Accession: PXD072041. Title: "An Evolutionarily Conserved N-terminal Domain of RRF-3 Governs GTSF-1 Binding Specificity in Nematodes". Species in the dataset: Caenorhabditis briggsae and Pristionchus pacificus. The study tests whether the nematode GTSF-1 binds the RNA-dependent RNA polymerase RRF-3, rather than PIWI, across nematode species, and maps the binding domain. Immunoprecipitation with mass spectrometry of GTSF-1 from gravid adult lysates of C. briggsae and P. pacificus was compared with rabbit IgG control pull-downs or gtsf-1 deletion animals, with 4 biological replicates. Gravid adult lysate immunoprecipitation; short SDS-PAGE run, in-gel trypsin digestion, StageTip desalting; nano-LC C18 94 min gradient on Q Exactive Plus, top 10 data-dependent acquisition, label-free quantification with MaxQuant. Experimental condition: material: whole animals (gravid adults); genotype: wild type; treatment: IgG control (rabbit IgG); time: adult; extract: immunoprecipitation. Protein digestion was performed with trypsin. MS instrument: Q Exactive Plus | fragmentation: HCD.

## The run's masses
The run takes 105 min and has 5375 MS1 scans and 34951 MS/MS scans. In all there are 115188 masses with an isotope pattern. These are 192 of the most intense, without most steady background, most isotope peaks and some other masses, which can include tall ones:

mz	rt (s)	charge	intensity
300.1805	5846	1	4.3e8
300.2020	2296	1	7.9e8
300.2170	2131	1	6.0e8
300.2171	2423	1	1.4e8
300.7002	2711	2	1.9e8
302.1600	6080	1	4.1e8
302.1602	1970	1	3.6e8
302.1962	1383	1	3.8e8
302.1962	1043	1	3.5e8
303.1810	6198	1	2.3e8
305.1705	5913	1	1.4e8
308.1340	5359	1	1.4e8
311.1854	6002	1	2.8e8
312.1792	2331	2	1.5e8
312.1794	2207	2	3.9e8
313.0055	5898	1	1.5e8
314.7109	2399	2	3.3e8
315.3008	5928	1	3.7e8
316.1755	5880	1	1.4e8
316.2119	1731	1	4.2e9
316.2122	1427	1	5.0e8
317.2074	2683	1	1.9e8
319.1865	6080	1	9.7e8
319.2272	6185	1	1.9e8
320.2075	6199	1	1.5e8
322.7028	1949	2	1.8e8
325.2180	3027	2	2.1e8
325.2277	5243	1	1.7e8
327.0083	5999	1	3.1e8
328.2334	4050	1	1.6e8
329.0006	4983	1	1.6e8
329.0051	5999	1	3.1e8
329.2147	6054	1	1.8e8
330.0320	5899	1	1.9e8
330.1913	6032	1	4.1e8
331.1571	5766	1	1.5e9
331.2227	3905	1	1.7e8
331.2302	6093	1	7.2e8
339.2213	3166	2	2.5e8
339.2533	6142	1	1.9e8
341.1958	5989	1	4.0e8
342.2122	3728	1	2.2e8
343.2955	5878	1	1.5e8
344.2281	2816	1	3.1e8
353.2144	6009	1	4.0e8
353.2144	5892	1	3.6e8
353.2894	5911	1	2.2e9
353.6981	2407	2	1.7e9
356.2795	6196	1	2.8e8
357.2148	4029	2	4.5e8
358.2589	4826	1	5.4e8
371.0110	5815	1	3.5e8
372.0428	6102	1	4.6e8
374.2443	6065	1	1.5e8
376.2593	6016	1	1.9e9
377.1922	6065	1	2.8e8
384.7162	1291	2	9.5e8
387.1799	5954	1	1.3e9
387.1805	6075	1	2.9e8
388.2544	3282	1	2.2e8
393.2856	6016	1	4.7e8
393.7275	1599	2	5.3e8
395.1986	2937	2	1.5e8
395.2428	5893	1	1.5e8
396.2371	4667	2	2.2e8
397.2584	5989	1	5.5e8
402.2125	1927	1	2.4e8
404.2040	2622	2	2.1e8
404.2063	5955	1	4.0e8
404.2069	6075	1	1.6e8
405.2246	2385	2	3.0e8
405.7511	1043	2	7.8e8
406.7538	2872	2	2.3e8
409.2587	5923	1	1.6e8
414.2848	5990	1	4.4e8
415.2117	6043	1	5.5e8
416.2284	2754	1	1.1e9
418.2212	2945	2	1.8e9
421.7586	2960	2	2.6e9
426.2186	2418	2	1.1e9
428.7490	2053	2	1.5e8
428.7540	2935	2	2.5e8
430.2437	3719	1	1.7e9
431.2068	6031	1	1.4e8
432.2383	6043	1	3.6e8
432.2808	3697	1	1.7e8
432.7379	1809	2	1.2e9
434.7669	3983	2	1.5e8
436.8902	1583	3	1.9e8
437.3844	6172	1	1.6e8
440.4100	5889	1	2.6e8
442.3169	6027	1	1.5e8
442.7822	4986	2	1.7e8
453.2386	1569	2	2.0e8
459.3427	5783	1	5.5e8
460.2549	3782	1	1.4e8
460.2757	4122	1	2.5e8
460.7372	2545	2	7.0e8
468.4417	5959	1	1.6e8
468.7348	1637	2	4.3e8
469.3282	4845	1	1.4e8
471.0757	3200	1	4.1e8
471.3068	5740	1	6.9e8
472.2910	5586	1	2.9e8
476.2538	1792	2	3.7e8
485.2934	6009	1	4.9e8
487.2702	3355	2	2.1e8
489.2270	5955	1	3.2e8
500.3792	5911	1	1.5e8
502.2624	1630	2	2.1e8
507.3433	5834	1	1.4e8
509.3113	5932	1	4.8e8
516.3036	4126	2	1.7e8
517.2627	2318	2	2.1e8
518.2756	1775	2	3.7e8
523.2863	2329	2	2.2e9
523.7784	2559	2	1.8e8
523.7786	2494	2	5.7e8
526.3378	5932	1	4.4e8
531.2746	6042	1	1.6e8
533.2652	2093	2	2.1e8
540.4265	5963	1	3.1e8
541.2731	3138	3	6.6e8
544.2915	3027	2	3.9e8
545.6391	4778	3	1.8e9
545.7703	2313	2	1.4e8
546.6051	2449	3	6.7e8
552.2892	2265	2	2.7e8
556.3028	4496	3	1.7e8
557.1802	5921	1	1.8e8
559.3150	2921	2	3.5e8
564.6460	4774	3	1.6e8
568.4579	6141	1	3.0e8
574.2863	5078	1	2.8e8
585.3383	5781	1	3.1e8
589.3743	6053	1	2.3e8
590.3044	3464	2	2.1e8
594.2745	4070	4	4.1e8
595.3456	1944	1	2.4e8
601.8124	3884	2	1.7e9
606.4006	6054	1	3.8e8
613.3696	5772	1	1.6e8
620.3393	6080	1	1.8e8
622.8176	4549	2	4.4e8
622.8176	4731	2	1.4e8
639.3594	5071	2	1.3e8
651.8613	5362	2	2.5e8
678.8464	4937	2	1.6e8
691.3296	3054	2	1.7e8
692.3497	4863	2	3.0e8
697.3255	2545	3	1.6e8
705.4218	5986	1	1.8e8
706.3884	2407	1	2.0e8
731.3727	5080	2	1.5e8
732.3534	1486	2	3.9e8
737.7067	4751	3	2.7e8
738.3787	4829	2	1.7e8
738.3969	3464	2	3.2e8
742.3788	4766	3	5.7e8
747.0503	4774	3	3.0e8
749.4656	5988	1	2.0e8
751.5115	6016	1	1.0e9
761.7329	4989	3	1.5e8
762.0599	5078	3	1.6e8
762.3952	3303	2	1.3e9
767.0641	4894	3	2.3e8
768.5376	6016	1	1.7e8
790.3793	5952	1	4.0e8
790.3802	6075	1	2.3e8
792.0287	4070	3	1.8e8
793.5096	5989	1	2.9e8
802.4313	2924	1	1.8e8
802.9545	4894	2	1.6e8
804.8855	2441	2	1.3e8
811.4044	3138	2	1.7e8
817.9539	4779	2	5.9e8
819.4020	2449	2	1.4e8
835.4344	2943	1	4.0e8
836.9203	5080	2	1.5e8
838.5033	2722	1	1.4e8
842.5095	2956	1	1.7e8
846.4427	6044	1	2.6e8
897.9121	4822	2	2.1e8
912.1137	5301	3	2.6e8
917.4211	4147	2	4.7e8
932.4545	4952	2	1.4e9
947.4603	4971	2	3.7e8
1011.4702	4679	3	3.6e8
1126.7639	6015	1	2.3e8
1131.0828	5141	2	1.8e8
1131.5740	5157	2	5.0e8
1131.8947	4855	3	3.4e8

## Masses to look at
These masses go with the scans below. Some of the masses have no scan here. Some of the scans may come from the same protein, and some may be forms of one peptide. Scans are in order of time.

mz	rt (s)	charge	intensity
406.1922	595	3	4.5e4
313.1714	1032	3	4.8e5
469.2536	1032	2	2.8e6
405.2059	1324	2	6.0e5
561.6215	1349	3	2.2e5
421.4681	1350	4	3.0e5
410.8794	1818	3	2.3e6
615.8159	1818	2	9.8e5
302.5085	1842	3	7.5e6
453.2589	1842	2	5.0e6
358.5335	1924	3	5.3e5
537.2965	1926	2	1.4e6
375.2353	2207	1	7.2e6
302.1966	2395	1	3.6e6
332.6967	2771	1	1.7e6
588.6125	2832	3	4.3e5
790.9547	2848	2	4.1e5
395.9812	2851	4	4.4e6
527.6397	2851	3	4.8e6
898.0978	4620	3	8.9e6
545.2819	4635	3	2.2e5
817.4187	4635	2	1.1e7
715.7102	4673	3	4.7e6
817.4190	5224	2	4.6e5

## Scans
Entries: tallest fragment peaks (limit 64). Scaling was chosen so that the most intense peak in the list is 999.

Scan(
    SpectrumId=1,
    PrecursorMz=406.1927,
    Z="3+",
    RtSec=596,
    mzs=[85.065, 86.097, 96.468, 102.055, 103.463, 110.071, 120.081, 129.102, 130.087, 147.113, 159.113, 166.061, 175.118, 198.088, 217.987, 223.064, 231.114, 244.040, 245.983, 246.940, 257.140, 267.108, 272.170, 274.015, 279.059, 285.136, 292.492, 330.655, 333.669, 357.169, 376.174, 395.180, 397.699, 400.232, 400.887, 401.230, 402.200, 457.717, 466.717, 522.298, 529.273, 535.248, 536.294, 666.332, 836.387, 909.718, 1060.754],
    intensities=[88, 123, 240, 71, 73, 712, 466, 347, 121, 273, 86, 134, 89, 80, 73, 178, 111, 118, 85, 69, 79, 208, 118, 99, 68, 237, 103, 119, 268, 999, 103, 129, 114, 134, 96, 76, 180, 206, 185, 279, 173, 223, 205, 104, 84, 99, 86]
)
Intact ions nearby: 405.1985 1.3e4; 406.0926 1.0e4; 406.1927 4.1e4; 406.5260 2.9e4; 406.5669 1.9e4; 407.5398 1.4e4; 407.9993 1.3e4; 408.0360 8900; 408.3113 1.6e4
What each peak is:
357.169 → y8^3+
110.071 → Imm-H
120.081 → Imm-F
333.669 → y5^2+
285.136 → b2
535.248 → y8^2+
457.717 → y7-H2O^2+
466.717 → y7^2+
402.200 → y6^2+
529.273 → y4
400.232 → y3
272.170 → y2
666.332 → y5
175.118 → y1
257.140 → a2
102.055 → Imm-E
Interpretation: FHEHHEQPR (secure, 99%)
Source protein: Alpha-1,3-glucosyltransferase (WBGene00100805, A0A2A6D3M7, Pristionchus pacificus)

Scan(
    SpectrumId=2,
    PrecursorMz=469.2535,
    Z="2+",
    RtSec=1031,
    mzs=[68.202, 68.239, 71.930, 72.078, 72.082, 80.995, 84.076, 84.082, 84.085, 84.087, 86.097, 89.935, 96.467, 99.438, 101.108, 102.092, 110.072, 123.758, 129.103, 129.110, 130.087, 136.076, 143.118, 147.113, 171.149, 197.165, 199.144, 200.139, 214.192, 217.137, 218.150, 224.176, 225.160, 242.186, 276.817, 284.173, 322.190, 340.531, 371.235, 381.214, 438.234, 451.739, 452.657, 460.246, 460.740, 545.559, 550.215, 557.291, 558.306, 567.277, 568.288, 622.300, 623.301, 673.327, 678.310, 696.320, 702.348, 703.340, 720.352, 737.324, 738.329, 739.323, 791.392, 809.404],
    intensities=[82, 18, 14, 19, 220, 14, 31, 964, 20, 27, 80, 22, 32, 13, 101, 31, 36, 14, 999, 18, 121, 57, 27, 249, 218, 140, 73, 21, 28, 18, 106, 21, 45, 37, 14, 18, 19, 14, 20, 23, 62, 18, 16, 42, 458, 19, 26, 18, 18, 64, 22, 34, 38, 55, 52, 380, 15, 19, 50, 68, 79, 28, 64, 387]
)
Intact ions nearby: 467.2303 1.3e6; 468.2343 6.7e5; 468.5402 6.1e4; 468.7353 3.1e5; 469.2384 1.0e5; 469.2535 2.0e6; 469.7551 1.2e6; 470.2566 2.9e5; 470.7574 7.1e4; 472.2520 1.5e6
What each peak is:
129.103 → y1-H2O
84.082 → Imm-K-NH3
460.740 → precursor-NH3^2+
809.404 → y7
696.320 → y6
147.113 → y1
130.087 → y1-NH3
218.150 → y2
101.108 → a1
86.097 → Imm-L/I
791.392 → b7
567.277 → y5
438.234 → y4
136.076 → Imm-Y
678.310 → y6-H2O
720.352 → b6
225.160 → b2-NH3
460.246 → precursor-H2O^2+
242.186 → b2
214.192 → a2
381.214 → y3
224.176 → b2-H2O
200.139 → y2-H2O
557.291 → b5
702.348 → b6-H2O
Interpretation: KIEEGYAK (secure, 99%)
Source protein: arginine kinase (L3Y34_012337, A0AAE9FFV1, Caenorhabditis briggsae)

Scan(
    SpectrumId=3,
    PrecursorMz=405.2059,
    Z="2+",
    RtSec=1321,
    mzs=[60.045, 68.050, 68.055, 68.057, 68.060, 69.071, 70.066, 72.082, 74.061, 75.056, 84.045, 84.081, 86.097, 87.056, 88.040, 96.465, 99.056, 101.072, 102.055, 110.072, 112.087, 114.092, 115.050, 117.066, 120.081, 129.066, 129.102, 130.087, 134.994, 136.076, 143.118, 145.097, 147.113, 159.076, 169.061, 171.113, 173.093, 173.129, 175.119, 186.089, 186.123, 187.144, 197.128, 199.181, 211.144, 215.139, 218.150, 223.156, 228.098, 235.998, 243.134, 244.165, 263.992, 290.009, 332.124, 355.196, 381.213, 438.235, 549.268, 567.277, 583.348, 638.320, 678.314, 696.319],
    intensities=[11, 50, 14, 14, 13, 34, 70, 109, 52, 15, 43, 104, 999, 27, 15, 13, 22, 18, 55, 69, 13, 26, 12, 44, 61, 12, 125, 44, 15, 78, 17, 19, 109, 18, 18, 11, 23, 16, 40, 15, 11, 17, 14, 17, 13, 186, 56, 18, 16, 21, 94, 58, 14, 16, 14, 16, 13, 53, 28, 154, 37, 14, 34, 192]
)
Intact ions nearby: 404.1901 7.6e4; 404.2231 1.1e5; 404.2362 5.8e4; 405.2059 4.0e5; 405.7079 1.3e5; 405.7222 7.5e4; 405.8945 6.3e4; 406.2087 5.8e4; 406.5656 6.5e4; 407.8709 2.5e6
Against scan 2, this peptide measures about 128.10 Da lighter. Shared peaks include scan 2's y1, y2, y3, y4, y5 and y6.
What each peak is:
86.097 → Imm-L/I
696.319 → y6
215.139 → a2
567.277 → y5
129.102 → y1-H2O
147.113 → y1
84.081 → Imm-K-NH3
243.134 → b2
136.076 → Imm-Y
218.150 → y2
102.055 → Imm-E
438.235 → y4
130.087 → y1-NH3
84.045 → Imm-E-H2O
678.314 → y6-H2O
549.268 → y5-H2O
381.213 → y3
Interpretation: IEEGYAK (secure, 99%)
Source protein: arginine kinase (L3Y34_012337, A0AAE9FFV1, Caenorhabditis briggsae)

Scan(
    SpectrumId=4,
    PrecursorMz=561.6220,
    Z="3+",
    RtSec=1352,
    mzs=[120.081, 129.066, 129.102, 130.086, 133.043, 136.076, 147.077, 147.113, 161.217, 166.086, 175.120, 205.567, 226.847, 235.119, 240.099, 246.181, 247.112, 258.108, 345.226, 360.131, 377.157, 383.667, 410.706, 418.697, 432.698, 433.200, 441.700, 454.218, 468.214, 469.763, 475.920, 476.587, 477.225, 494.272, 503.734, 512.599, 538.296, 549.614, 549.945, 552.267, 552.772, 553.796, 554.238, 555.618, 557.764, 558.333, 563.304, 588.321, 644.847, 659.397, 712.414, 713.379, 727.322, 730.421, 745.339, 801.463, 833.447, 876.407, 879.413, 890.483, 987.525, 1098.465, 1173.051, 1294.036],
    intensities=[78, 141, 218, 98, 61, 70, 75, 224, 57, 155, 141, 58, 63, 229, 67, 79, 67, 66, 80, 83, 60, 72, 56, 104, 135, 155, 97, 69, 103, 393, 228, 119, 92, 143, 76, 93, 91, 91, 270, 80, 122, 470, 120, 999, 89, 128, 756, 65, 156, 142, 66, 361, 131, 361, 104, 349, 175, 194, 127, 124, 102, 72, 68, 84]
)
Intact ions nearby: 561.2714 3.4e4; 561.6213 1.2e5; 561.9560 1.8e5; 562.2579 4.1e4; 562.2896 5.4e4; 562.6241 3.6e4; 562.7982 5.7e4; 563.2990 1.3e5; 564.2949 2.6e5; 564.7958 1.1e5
What each peak is:
555.618 → precursor-H2O^3+
469.763 → y9^2+
713.379 → y13^2+
730.421 → y7
801.463 → y8
475.920 → y13^3+
644.847 → y12^2+
659.397 → y6
175.120 → y1
432.698 → b7-H2O^2+
727.322 → b6-H2O
558.333 → y5
745.339 → b6
468.214 → b8-H2O^2+
441.700 → b7^2+
477.225 → b8^2+
538.296 → y10^2+
345.226 → y3
503.734 → b9-H2O^2+
240.099 → b2-H2O
258.108 → b2
712.414 → y7-H2O
377.157 → b3-H2O
Interpretation: EQHNVHHAATNVLGR (secure, 99%)
Source protein: FA_desaturase domain-containing protein (WBGene00278587, A0A2A6CUC3, Pristionchus pacificus)

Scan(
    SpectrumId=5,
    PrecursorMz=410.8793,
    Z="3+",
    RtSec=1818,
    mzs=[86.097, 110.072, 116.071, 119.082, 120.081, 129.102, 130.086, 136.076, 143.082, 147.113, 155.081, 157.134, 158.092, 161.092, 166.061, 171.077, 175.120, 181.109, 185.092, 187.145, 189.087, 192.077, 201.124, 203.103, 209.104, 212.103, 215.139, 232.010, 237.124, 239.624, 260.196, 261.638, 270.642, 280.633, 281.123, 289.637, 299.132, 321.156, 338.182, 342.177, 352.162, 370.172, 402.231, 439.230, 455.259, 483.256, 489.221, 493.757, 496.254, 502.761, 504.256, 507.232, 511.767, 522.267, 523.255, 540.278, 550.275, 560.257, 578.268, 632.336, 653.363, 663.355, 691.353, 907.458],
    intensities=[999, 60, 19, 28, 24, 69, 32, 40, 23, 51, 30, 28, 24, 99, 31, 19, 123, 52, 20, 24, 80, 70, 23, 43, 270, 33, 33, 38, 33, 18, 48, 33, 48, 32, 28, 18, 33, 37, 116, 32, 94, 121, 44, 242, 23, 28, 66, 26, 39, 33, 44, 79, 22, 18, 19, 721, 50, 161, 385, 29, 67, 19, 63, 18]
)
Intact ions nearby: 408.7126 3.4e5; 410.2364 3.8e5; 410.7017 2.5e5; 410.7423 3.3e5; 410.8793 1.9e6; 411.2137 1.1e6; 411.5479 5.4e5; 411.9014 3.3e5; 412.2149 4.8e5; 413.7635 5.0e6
What each peak is:
86.097 → Imm-L/I
540.278 → y4
578.268 → b7
209.104 → b2
439.230 → y3
560.257 → b7-H2O
175.120 → y1
370.172 → PGGSA internal
338.182 → y2
507.232 → b6
653.363 → y5
489.221 → b6-H2O
691.353 → b8
110.072 → Imm-H
181.109 → a2
550.275 → a7
270.642 → y4^2+
203.103 → TT internal
136.076 → Imm-Y
321.156 → y2-NH3
261.638 → y4-H2O^2+
212.103 → PGG internal
215.139 → IT internal
502.761 → y10-H2O^2+
280.633 → b7-H2O^2+
155.081 → PG internal
483.256 → PGGSAI internal
187.145 → IT-CO internal
158.092 → y1-NH3
511.767 → y10^2+
185.092 → TT-H2O internal
663.355 → a8
523.255 → y4-NH3
522.267 → y4-H2O
907.458 → y9-H2O
289.637 → b7^2+
Interpretation: AHPGGSAITTYR (secure, 99%)
Source protein: FA_desaturase domain-containing protein (WBGene00278587, A0A2A6CUC3, Pristionchus pacificus)

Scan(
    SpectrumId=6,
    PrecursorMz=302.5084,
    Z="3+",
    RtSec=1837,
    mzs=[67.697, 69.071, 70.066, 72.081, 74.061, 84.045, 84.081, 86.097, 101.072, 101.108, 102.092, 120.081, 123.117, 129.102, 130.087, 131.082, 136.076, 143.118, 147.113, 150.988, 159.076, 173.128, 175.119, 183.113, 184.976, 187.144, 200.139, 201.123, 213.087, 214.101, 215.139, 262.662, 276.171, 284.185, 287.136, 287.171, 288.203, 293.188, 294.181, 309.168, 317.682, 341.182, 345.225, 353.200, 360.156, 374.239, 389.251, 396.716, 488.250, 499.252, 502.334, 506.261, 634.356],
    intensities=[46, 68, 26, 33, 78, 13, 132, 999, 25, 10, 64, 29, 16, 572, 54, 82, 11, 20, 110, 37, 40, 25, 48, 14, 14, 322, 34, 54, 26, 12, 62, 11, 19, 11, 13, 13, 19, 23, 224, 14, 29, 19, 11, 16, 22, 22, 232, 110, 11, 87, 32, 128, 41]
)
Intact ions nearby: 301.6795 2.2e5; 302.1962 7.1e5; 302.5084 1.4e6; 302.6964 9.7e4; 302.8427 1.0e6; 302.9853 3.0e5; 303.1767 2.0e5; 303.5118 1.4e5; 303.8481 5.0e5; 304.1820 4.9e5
What each peak is:
86.097 → Imm-L/I
129.102 → y1-H2O
294.181 → y2
84.081 → Imm-K-NH3
506.261 → y4
147.113 → y1
396.716 → y7^2+
131.082 → SA-CO internal
74.061 → y1^2+
201.123 → b2
130.087 → y1-NH3
634.356 → y5
159.076 → SA internal
200.139 → AK internal
120.081 → Imm-F
317.682 → y5^2+
70.066 → Imm-P
213.087 → PD internal
173.128 → a2
360.156 → PDF internal
276.171 → y2-H2O
341.182 → KPD internal
353.200 → y6^2+
309.168 → y5-NH3^2+
183.113 → b2-H2O
287.171 → SAK internal
488.250 → y4-H2O
101.108 → Imm-K
Interpretation: ISAKPDFK (secure, 99%)
Source protein: arginine kinase (L3Y34_012337, A0AAE9FFV1, Caenorhabditis briggsae)

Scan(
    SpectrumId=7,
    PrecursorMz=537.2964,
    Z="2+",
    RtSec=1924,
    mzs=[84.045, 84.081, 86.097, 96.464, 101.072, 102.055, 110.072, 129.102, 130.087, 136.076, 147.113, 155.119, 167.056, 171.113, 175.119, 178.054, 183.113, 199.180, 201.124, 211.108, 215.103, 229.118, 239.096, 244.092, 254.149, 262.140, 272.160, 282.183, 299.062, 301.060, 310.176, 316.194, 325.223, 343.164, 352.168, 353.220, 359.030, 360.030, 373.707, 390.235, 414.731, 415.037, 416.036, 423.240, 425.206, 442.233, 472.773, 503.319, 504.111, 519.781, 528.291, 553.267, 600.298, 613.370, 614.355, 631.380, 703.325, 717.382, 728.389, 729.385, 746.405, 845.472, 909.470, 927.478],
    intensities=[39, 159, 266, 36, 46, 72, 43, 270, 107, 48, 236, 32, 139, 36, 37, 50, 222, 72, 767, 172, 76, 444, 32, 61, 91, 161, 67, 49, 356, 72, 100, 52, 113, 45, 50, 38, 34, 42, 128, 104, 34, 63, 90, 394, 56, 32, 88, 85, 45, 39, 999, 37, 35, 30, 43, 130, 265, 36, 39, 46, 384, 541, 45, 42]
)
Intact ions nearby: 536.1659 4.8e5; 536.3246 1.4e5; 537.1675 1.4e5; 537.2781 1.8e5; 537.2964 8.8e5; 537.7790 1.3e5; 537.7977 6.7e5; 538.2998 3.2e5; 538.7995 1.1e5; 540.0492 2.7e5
What each peak is:
528.291 → precursor-H2O^2+
201.124 → a2
845.472 → y7
229.118 → b2
423.240 → y7^2+
746.405 → y6
129.102 → y1-H2O
86.097 → Imm-L/I
147.113 → y1
211.108 → b2-H2O
262.140 → y2
84.081 → Imm-K-NH3
631.380 → y5
373.707 → y6^2+
130.087 → y1-NH3
390.235 → y3
310.176 → b3-H2O
472.773 → y8^2+
503.319 → y4
215.103 → VD internal
102.055 → a1
244.092 → DQ internal
425.206 → b4-H2O
316.194 → y5^2+
101.072 → Imm-Q
729.385 → y6-NH3
343.164 → VDQ internal
909.470 → b8-H2O
614.355 → y5-NH3
927.478 → b8
84.045 → Imm-E-H2O
728.389 → y6-H2O
553.267 → b5-H2O
414.731 → y7-NH3^2+
442.233 → VVDQ internal
613.370 → y5-H2O
Interpretation: EVVDQLKDK (secure, 99%)
Source protein: arginine kinase (L3Y34_012337, A0AAE9FFV1, Caenorhabditis briggsae)

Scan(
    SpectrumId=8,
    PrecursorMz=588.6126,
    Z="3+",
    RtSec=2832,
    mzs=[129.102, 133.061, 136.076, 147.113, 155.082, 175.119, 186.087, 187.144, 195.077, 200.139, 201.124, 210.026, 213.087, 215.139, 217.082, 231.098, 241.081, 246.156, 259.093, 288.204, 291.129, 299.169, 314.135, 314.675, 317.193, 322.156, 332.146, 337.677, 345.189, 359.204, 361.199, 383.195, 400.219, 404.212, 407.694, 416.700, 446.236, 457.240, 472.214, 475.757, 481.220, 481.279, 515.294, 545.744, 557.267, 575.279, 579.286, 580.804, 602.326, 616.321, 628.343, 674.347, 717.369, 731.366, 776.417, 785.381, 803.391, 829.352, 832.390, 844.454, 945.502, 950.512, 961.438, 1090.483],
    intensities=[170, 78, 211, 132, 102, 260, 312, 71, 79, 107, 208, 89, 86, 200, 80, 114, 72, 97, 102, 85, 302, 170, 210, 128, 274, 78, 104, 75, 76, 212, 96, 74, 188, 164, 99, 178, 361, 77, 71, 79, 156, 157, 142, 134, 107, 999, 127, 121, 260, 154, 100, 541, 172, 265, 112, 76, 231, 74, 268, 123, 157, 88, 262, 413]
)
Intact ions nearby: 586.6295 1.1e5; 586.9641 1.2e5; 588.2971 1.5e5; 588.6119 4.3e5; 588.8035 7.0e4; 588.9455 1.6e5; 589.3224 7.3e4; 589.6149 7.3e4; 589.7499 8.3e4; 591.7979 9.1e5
What each peak is:
575.279 → y5
674.347 → y6
1090.483 → b10
446.236 → y4
317.193 → y3
832.390 → b8
961.438 → b9
175.119 → y1
803.391 → y7
416.700 → b8^2+
717.369 → b7
481.220 → b9^2+
616.321 → b6
545.744 → b10^2+
231.098 → EE-CO internal
557.267 → y5-H2O
259.093 → EE internal
407.694 → b8-H2O^2+
246.156 → y2
361.199 → b3
217.082 → TD internal
785.381 → y7-H2O
337.677 → y6^2+
241.081 → EE-H2O internal
472.214 → b9-H2O^2+
Interpretation: FGRPSATDEEVEEAAR (secure, 99%)
Source protein: ATP-binding cassette sub-family B member 6 (WBGene00103981, A0A2A6CHR1, Pristionchus pacificus)

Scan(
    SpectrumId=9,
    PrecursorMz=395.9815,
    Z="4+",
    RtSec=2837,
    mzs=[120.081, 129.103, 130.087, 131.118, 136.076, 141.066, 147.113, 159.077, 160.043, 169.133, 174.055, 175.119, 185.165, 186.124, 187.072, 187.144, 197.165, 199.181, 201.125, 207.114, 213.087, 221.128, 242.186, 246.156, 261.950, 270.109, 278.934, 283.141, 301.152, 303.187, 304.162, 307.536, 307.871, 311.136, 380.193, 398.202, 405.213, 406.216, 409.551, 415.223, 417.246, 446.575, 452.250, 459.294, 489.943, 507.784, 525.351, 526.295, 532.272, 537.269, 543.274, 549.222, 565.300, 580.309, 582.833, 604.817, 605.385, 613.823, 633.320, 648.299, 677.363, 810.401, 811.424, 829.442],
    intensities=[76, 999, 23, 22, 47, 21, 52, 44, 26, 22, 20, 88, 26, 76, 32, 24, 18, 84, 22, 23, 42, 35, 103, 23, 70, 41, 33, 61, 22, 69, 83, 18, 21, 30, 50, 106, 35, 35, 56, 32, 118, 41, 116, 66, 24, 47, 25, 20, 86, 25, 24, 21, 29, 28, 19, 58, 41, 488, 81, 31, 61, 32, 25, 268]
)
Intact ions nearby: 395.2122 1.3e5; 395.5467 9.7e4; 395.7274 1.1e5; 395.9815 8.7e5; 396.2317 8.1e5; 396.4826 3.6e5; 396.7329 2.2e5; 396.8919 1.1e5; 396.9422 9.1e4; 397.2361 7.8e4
What each peak is:
613.823 → y11^2+
829.442 → y7
417.246 → y3
452.250 → y12^3+
398.202 → KPDG internal
175.119 → y1
532.272 → y4
199.181 → a2
304.162 → y2
633.320 → y5
604.817 → y11-H2O^2+
409.551 → y11^3+
507.784 → y9^2+
270.109 → PDG internal
406.216 → y7-H2O^2+
415.223 → y7^2+
565.300 → y10^2+
811.424 → y7-H2O
489.943 → y13^3+
301.152 → DGK internal
169.133 → b3-H2O^2+
582.833 → b11^2+
Interpretation: IIKPDGKPVTDLER (secure, 99%)
Source protein: 40S ribosomal protein S7 (rps-7, C8CLU7, Pristionchus pacificus)

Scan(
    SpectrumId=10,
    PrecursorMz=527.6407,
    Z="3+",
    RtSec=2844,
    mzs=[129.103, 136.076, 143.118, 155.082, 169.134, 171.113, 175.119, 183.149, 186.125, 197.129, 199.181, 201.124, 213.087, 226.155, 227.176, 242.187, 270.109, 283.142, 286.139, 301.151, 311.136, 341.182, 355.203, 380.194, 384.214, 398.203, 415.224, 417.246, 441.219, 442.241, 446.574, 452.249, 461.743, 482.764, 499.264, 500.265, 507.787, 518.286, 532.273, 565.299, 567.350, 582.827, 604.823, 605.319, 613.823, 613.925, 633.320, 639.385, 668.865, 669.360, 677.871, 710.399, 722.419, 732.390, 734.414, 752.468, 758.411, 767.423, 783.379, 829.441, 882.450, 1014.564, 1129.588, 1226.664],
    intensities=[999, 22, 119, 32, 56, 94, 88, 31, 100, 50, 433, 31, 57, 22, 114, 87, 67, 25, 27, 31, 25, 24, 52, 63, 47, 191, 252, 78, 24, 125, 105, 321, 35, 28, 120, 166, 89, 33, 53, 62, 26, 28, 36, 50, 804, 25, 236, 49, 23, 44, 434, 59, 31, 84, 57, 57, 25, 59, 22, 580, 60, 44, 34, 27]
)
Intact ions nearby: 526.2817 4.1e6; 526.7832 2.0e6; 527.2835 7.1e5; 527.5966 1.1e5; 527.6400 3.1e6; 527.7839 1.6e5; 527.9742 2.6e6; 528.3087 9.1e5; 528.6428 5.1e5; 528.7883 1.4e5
The same neutral mass as scan 9, at another charge and at about the same time. Shared peaks include scan 9's y4, y5, y7, y7^2+, y9^2+, y10^2+, y11^2+ and y12^3+.
What each peak is:
613.823 → y11^2+
829.441 → y7
677.871 → y12^2+
199.181 → a2
452.249 → y12^3+
415.224 → y7^2+
633.320 → y5
398.203 → KPDG internal
499.264 → y9-NH3^2+
227.176 → b2
186.125 → GK internal
507.787 → y9^2+
175.119 → y1
242.187 → IK internal
732.390 → y6
417.246 → y3
270.109 → PDG internal
565.299 → y10^2+
752.468 → b7
213.087 → PD internal
734.414 → y13^2+
169.134 → b3-H2O^2+
532.273 → y4
197.129 → PV internal
639.385 → b12^2+
1014.564 → y9
669.360 → y12-NH3^2+
604.823 → y11-H2O^2+
1129.588 → y10
201.124 → VT internal
301.151 → DGK internal
567.350 → b5
341.182 → KPD internal
668.865 → y12-H2O^2+
226.155 → KP internal
Interpretation: IIKPDGKPVTDLER (secure, 99%)
Source protein: 40S ribosomal protein S7 (rps-7, C8CLU7, Pristionchus pacificus)

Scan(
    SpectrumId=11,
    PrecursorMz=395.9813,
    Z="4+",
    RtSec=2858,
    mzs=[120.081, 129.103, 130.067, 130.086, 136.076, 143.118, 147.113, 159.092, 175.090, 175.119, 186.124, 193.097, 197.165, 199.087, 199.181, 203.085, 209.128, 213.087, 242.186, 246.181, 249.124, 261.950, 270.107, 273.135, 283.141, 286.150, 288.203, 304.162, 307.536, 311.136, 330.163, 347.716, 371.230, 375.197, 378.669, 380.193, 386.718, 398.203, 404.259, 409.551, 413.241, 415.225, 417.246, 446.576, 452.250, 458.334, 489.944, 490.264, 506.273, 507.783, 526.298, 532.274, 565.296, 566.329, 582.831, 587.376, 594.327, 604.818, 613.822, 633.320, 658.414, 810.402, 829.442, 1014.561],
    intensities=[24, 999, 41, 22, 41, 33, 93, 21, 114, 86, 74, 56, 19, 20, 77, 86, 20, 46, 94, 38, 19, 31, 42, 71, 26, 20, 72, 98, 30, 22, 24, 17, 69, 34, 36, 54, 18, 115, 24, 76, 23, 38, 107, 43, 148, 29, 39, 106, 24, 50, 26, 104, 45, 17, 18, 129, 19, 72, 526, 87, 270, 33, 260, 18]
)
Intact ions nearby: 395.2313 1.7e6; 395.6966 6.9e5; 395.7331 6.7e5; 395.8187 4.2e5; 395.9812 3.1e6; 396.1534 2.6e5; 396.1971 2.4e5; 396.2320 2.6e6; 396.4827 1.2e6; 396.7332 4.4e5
The same precursor as scan 9 and at about the same time. Recurring here: that scan's y7, y7^2+, y9^2+, y10^2+, y11^2+, y11^3+, y12^3+ and y13^3+.
What each peak is:
613.822 → y11^2+
829.442 → y7
452.250 → y12^3+
398.203 → KPDG internal
417.246 → y3
532.274 → y4
304.162 → y2
633.320 → y5
175.119 → y1
199.181 → a2
409.551 → y11^3+
604.818 → y11-H2O^2+
507.783 → y9^2+
565.296 → y10^2+
270.107 → PDG internal
489.944 → y13^3+
415.225 → y7^2+
286.150 → y2-H2O
209.128 → y3^2+
594.327 → PDGKPV internal
1014.561 → y9
582.831 → b11^2+
Interpretation: IIKPDGKPVTDLER (secure, 99%)
Source protein: 40S ribosomal protein S7 (rps-7, C8CLU7, Pristionchus pacificus)

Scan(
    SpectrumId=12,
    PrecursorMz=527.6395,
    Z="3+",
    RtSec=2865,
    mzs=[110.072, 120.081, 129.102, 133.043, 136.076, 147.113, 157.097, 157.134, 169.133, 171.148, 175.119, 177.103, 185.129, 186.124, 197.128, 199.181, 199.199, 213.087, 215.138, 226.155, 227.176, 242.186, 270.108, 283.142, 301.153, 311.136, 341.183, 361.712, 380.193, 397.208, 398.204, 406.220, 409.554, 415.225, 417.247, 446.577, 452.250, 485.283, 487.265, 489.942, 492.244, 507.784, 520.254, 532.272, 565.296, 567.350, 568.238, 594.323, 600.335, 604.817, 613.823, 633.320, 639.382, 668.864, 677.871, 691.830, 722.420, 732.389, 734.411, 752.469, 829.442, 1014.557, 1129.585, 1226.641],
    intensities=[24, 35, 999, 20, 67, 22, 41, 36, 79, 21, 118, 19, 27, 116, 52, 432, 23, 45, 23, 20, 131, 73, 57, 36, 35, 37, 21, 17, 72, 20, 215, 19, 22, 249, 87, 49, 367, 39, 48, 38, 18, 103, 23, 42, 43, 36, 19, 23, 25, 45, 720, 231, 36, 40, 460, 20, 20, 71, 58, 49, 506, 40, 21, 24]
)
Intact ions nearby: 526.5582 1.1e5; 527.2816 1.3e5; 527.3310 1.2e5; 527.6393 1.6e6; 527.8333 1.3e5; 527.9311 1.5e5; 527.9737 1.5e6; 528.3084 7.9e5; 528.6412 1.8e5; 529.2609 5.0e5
Same neutral mass as scan 9, at another charge and at about the same time. Recurring here: scan 9's y7, y7^2+, y9^2+, y10^2+, y11^2+, y11^3+, y12^3+ and y13^3+.
What each peak is:
613.823 → y11^2+
829.442 → y7
677.871 → y12^2+
199.181 → a2
452.250 → y12^3+
415.225 → y7^2+
633.320 → y5
398.204 → KPDG internal
227.176 → b2
175.119 → y1
186.124 → GK internal
507.784 → y9^2+
417.247 → y3
169.133 → b3-H2O^2+
242.186 → IK internal
732.389 → y6
734.411 → y13^2+
270.108 → PDG internal
197.128 → PV internal
752.469 → b7
604.817 → y11-H2O^2+
213.087 → PD internal
565.296 → y10^2+
532.272 → y4
668.864 → y12-H2O^2+
1014.557 → y9
489.942 → y13^3+
567.350 → b5
639.382 → b12^2+
301.153 → DGK internal
1226.641 → y11
594.323 → PDGKPV internal
409.554 → y11^3+
341.183 → KPD internal
1129.585 → y10
226.155 → KP internal
406.220 → y7-H2O^2+
Interpretation: IIKPDGKPVTDLER (secure, 99%)
Source protein: 40S ribosomal protein S7 (rps-7, C8CLU7, Pristionchus pacificus)

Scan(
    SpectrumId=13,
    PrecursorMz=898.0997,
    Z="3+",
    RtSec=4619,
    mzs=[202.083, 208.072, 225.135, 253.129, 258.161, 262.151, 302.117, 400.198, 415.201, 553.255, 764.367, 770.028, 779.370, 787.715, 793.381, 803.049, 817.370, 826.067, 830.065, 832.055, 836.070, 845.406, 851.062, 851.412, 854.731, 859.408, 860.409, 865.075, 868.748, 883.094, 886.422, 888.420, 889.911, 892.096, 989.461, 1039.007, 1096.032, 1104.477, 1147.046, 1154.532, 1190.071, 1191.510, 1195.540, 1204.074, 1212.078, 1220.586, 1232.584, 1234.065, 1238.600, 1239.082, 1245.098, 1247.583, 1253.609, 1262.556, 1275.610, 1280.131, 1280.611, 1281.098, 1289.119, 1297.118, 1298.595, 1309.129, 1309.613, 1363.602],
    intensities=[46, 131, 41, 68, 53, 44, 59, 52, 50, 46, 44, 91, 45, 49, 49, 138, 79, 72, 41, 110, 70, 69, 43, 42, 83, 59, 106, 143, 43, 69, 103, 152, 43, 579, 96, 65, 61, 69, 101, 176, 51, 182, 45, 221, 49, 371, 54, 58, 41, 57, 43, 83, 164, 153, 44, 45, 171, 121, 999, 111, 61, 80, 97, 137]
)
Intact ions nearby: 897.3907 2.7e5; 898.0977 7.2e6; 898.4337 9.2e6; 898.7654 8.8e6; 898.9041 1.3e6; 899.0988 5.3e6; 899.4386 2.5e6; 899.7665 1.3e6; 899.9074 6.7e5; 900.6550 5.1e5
What each peak is: nothing assigned
Interpretation: no confident match

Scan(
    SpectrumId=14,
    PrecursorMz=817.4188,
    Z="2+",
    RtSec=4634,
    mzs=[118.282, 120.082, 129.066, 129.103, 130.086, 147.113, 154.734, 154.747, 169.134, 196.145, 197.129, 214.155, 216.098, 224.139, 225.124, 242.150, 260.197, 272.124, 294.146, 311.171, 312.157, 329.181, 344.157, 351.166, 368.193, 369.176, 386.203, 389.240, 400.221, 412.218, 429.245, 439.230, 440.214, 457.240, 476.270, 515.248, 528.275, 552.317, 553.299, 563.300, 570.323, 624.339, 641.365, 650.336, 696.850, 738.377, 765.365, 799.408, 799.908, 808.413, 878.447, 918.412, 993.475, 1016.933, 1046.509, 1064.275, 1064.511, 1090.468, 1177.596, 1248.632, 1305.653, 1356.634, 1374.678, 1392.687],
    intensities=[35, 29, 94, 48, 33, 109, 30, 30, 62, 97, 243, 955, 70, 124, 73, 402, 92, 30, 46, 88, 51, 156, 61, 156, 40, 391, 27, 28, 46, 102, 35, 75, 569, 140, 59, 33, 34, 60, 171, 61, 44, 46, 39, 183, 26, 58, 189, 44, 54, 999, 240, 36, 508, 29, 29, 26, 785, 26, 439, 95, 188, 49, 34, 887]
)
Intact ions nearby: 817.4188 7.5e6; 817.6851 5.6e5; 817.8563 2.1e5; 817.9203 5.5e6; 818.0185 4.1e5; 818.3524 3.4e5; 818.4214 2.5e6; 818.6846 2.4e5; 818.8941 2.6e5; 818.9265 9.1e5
What each peak is:
808.413 → precursor-H2O^2+
214.155 → a2
1392.687 → y14
1064.511 → y10
440.214 → b5-NH3
993.475 → y9
1177.596 → y11
242.150 → b2
369.176 → b4-NH3
878.447 → y8
765.365 → y7
1305.653 → y13
650.336 → y6
553.299 → b6-NH3
329.181 → b3
457.240 → b5
224.139 → b2-H2O
147.113 → y1
1248.632 → y12
129.066 → GA internal
260.197 → y2
311.171 → b3-H2O
439.230 → b5-H2O
225.124 → b2-NH3
216.098 → SGA internal
563.300 → y5
552.317 → b6-H2O
476.270 → y4
738.377 → b8-H2O
312.157 → b3-NH3
1356.634 → b14-H2O
129.103 → y1-H2O
624.339 → b7-NH3
570.323 → b6
368.193 → b4-H2O
641.365 → b7
429.245 → a5
1374.678 → y14-H2O
130.086 → y1-NH3
1046.509 → y10-H2O
389.240 → y3
386.203 → b4
696.850 → y14^2+
Interpretation: QISGALADLDSSSEIK (secure, 99%)
Source protein: 40S ribosomal protein S7 (rps-7, C8CLU7, Pristionchus pacificus)

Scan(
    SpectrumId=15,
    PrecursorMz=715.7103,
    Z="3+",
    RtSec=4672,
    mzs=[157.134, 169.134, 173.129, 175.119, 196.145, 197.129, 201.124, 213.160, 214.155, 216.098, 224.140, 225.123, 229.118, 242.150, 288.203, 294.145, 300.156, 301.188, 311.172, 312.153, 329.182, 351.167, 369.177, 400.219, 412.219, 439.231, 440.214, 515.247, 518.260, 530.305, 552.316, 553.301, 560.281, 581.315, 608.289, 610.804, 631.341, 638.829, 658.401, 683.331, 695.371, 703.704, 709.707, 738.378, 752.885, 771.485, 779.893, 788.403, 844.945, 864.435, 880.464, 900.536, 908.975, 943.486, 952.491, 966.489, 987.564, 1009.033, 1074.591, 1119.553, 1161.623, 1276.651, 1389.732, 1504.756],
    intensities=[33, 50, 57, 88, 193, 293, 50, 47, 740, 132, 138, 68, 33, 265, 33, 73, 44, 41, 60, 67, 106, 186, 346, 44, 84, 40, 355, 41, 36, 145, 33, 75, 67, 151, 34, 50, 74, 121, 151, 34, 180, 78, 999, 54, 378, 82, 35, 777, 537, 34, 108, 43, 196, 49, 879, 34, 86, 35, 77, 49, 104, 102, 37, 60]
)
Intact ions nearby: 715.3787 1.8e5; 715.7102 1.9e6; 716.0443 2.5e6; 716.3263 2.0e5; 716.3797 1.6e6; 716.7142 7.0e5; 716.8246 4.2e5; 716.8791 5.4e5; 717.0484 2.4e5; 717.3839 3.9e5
Relative to scan 14, the neutral mass is about 511.29 Da heavier. The peaks in common include scan 14's b2 and b3. Moved by the same mass: scan 14's y1 to 658.401 (y5 here), y2 to 771.485 (y6 here), y4 to 987.564 (y8 here), y5 to 1074.591 (y9 here), y6 to 1161.623 (y10 here).
What each peak is:
709.707 → precursor-H2O^3+
952.491 → y18^2+
788.403 → y14^2+
214.155 → a2
844.945 → y15^2+
752.885 → y13^2+
440.214 → b5-NH3
369.177 → b4-NH3
242.150 → b2
908.975 → y17^2+
695.371 → y12^2+
658.401 → y5
581.315 → y10^2+
530.305 → y4
224.140 → b2-H2O
216.098 → SGA internal
638.829 → y11^2+
880.464 → y16^2+
329.182 → b3
1161.623 → y10
1276.651 → y11
175.119 → y1
987.564 → y8
771.485 → y6
1074.591 → y9
553.301 → b6-NH3
225.123 → b2-NH3
312.153 → b3-NH3
311.172 → b3-H2O
1504.756 → y13
173.129 → IS-CO internal
738.378 → b8-H2O
201.124 → IS internal
943.486 → y18-H2O^2+
300.156 → LAD internal
301.188 → a3
439.231 → b5-H2O
1389.732 → y12
1009.033 → y19^2+
779.893 → y14-NH3^2+
966.489 → b10-H2O
288.203 → y2
552.316 → b6-H2O
229.118 → DL internal
Interpretation: QISGALADLDSSSEIKNQLR (secure, 99%)
Source protein: 40S ribosomal protein S7 (rps-7, C8CLU7, Pristionchus pacificus)

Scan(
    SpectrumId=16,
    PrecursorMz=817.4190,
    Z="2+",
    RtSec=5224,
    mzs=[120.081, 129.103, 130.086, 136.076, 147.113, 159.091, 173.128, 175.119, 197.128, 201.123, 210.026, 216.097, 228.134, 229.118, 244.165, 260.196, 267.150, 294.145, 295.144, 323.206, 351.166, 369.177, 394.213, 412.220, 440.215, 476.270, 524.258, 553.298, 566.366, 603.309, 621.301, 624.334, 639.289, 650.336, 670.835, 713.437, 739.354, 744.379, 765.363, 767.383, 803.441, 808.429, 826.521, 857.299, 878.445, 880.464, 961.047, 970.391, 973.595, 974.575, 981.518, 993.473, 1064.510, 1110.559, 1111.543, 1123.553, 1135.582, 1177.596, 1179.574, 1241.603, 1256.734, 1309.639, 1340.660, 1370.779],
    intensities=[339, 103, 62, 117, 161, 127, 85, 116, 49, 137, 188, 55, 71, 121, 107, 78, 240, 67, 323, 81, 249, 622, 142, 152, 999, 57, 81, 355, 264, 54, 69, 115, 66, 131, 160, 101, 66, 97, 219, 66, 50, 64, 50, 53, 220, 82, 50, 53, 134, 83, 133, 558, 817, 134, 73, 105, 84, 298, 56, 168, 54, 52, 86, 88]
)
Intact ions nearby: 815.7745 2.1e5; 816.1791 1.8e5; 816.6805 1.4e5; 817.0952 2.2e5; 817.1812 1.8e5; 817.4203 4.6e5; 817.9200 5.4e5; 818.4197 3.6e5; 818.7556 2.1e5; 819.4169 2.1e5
Same precursor as scan 14, but 10 min later. Recurring here: scan 14's y2, y4, y6, y7, y8, y9, y10 and y11.
What each peak is:
440.215 → b5-NH3
1064.510 → y10
369.177 → b4-NH3
993.473 → y9
553.298 → b6-NH3
1177.596 → y11
878.445 → y8
765.363 → y7
147.113 → y1
201.123 → IS internal
650.336 → y6
229.118 → DL internal
624.334 → b7-NH3
129.103 → y1-H2O
744.379 → y15-H2O^2+
173.128 → IS-CO internal
260.196 → y2
130.086 → y1-NH3
476.270 → y4
216.097 → SGA internal
Interpretation: QISGALADLDSSSEIK (secure, 99%)
Source protein: 40S ribosomal protein S7 (rps-7, C8CLU7, Pristionchus pacificus)

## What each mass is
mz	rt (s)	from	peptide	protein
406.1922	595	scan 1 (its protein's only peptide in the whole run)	FHEHHEQPR	Alpha-1,3-glucosyltransferase (A0A2A6D3M7) (rests on one peptide)
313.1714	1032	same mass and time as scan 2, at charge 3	KIEEGYAK	arginine kinase (A0AAE9FFV1)
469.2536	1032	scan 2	KIEEGYAK	arginine kinase (A0AAE9FFV1)
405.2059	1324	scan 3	IEEGYAK	arginine kinase (A0AAE9FFV1)
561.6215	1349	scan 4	EQHNVHHAATNVLGR	FA_desaturase domain-containing protein (A0A2A6CUC3)
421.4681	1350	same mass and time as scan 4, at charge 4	EQHNVHHAATNVLGR	FA_desaturase domain-containing protein (A0A2A6CUC3)
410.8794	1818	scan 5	AHPGGSAITTYR	FA_desaturase domain-containing protein (A0A2A6CUC3)
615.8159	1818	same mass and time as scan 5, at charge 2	AHPGGSAITTYR	FA_desaturase domain-containing protein (A0A2A6CUC3)
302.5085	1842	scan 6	ISAKPDFK	arginine kinase (A0AAE9FFV1)
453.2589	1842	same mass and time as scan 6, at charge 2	ISAKPDFK	arginine kinase (A0AAE9FFV1)
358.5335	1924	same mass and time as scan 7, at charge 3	EVVDQLKDK	arginine kinase (A0AAE9FFV1)
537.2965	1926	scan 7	EVVDQLKDK	arginine kinase (A0AAE9FFV1)
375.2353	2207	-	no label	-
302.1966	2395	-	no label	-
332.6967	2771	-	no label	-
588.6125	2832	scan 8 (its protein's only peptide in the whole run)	FGRPSATDEEVEEAAR	ATP-binding cassette sub-family B member 6 (A0A2A6CHR1) (rests on one peptide)
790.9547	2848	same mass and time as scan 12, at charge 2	IIKPDGKPVTDLER	rps-7
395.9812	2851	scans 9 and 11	IIKPDGKPVTDLER	rps-7
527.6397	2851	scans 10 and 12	IIKPDGKPVTDLER	rps-7
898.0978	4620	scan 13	no label	-
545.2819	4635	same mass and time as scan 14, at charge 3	QISGALADLDSSSEIK	rps-7
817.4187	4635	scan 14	QISGALADLDSSSEIK	rps-7
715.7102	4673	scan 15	QISGALADLDSSSEIKNQLR	rps-7
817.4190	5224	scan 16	QISGALADLDSSSEIK	rps-7

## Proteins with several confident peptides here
- Scans 2, 3, 6 and 7: 4 peptides of arginine kinase (L3Y34_012337, A0AAE9FFV1, Caenorhabditis briggsae). These scans cover residues 28-35, 53-61 and 312-319 of its 377 residues.
- Scans 4 and 5: 2 peptides of FA_desaturase domain-containing protein (WBGene00278587, A0A2A6CUC3, Pristionchus pacificus). These scans cover residues 29-40 and 206-220 of its 441 residues.
- Scans 9, 10, 11, 12, 14, 15 and 16: 3 peptides of 40S ribosomal protein S7 (rps-7, C8CLU7, Pristionchus pacificus). These scans cover residues 8-41 of its 194 residues.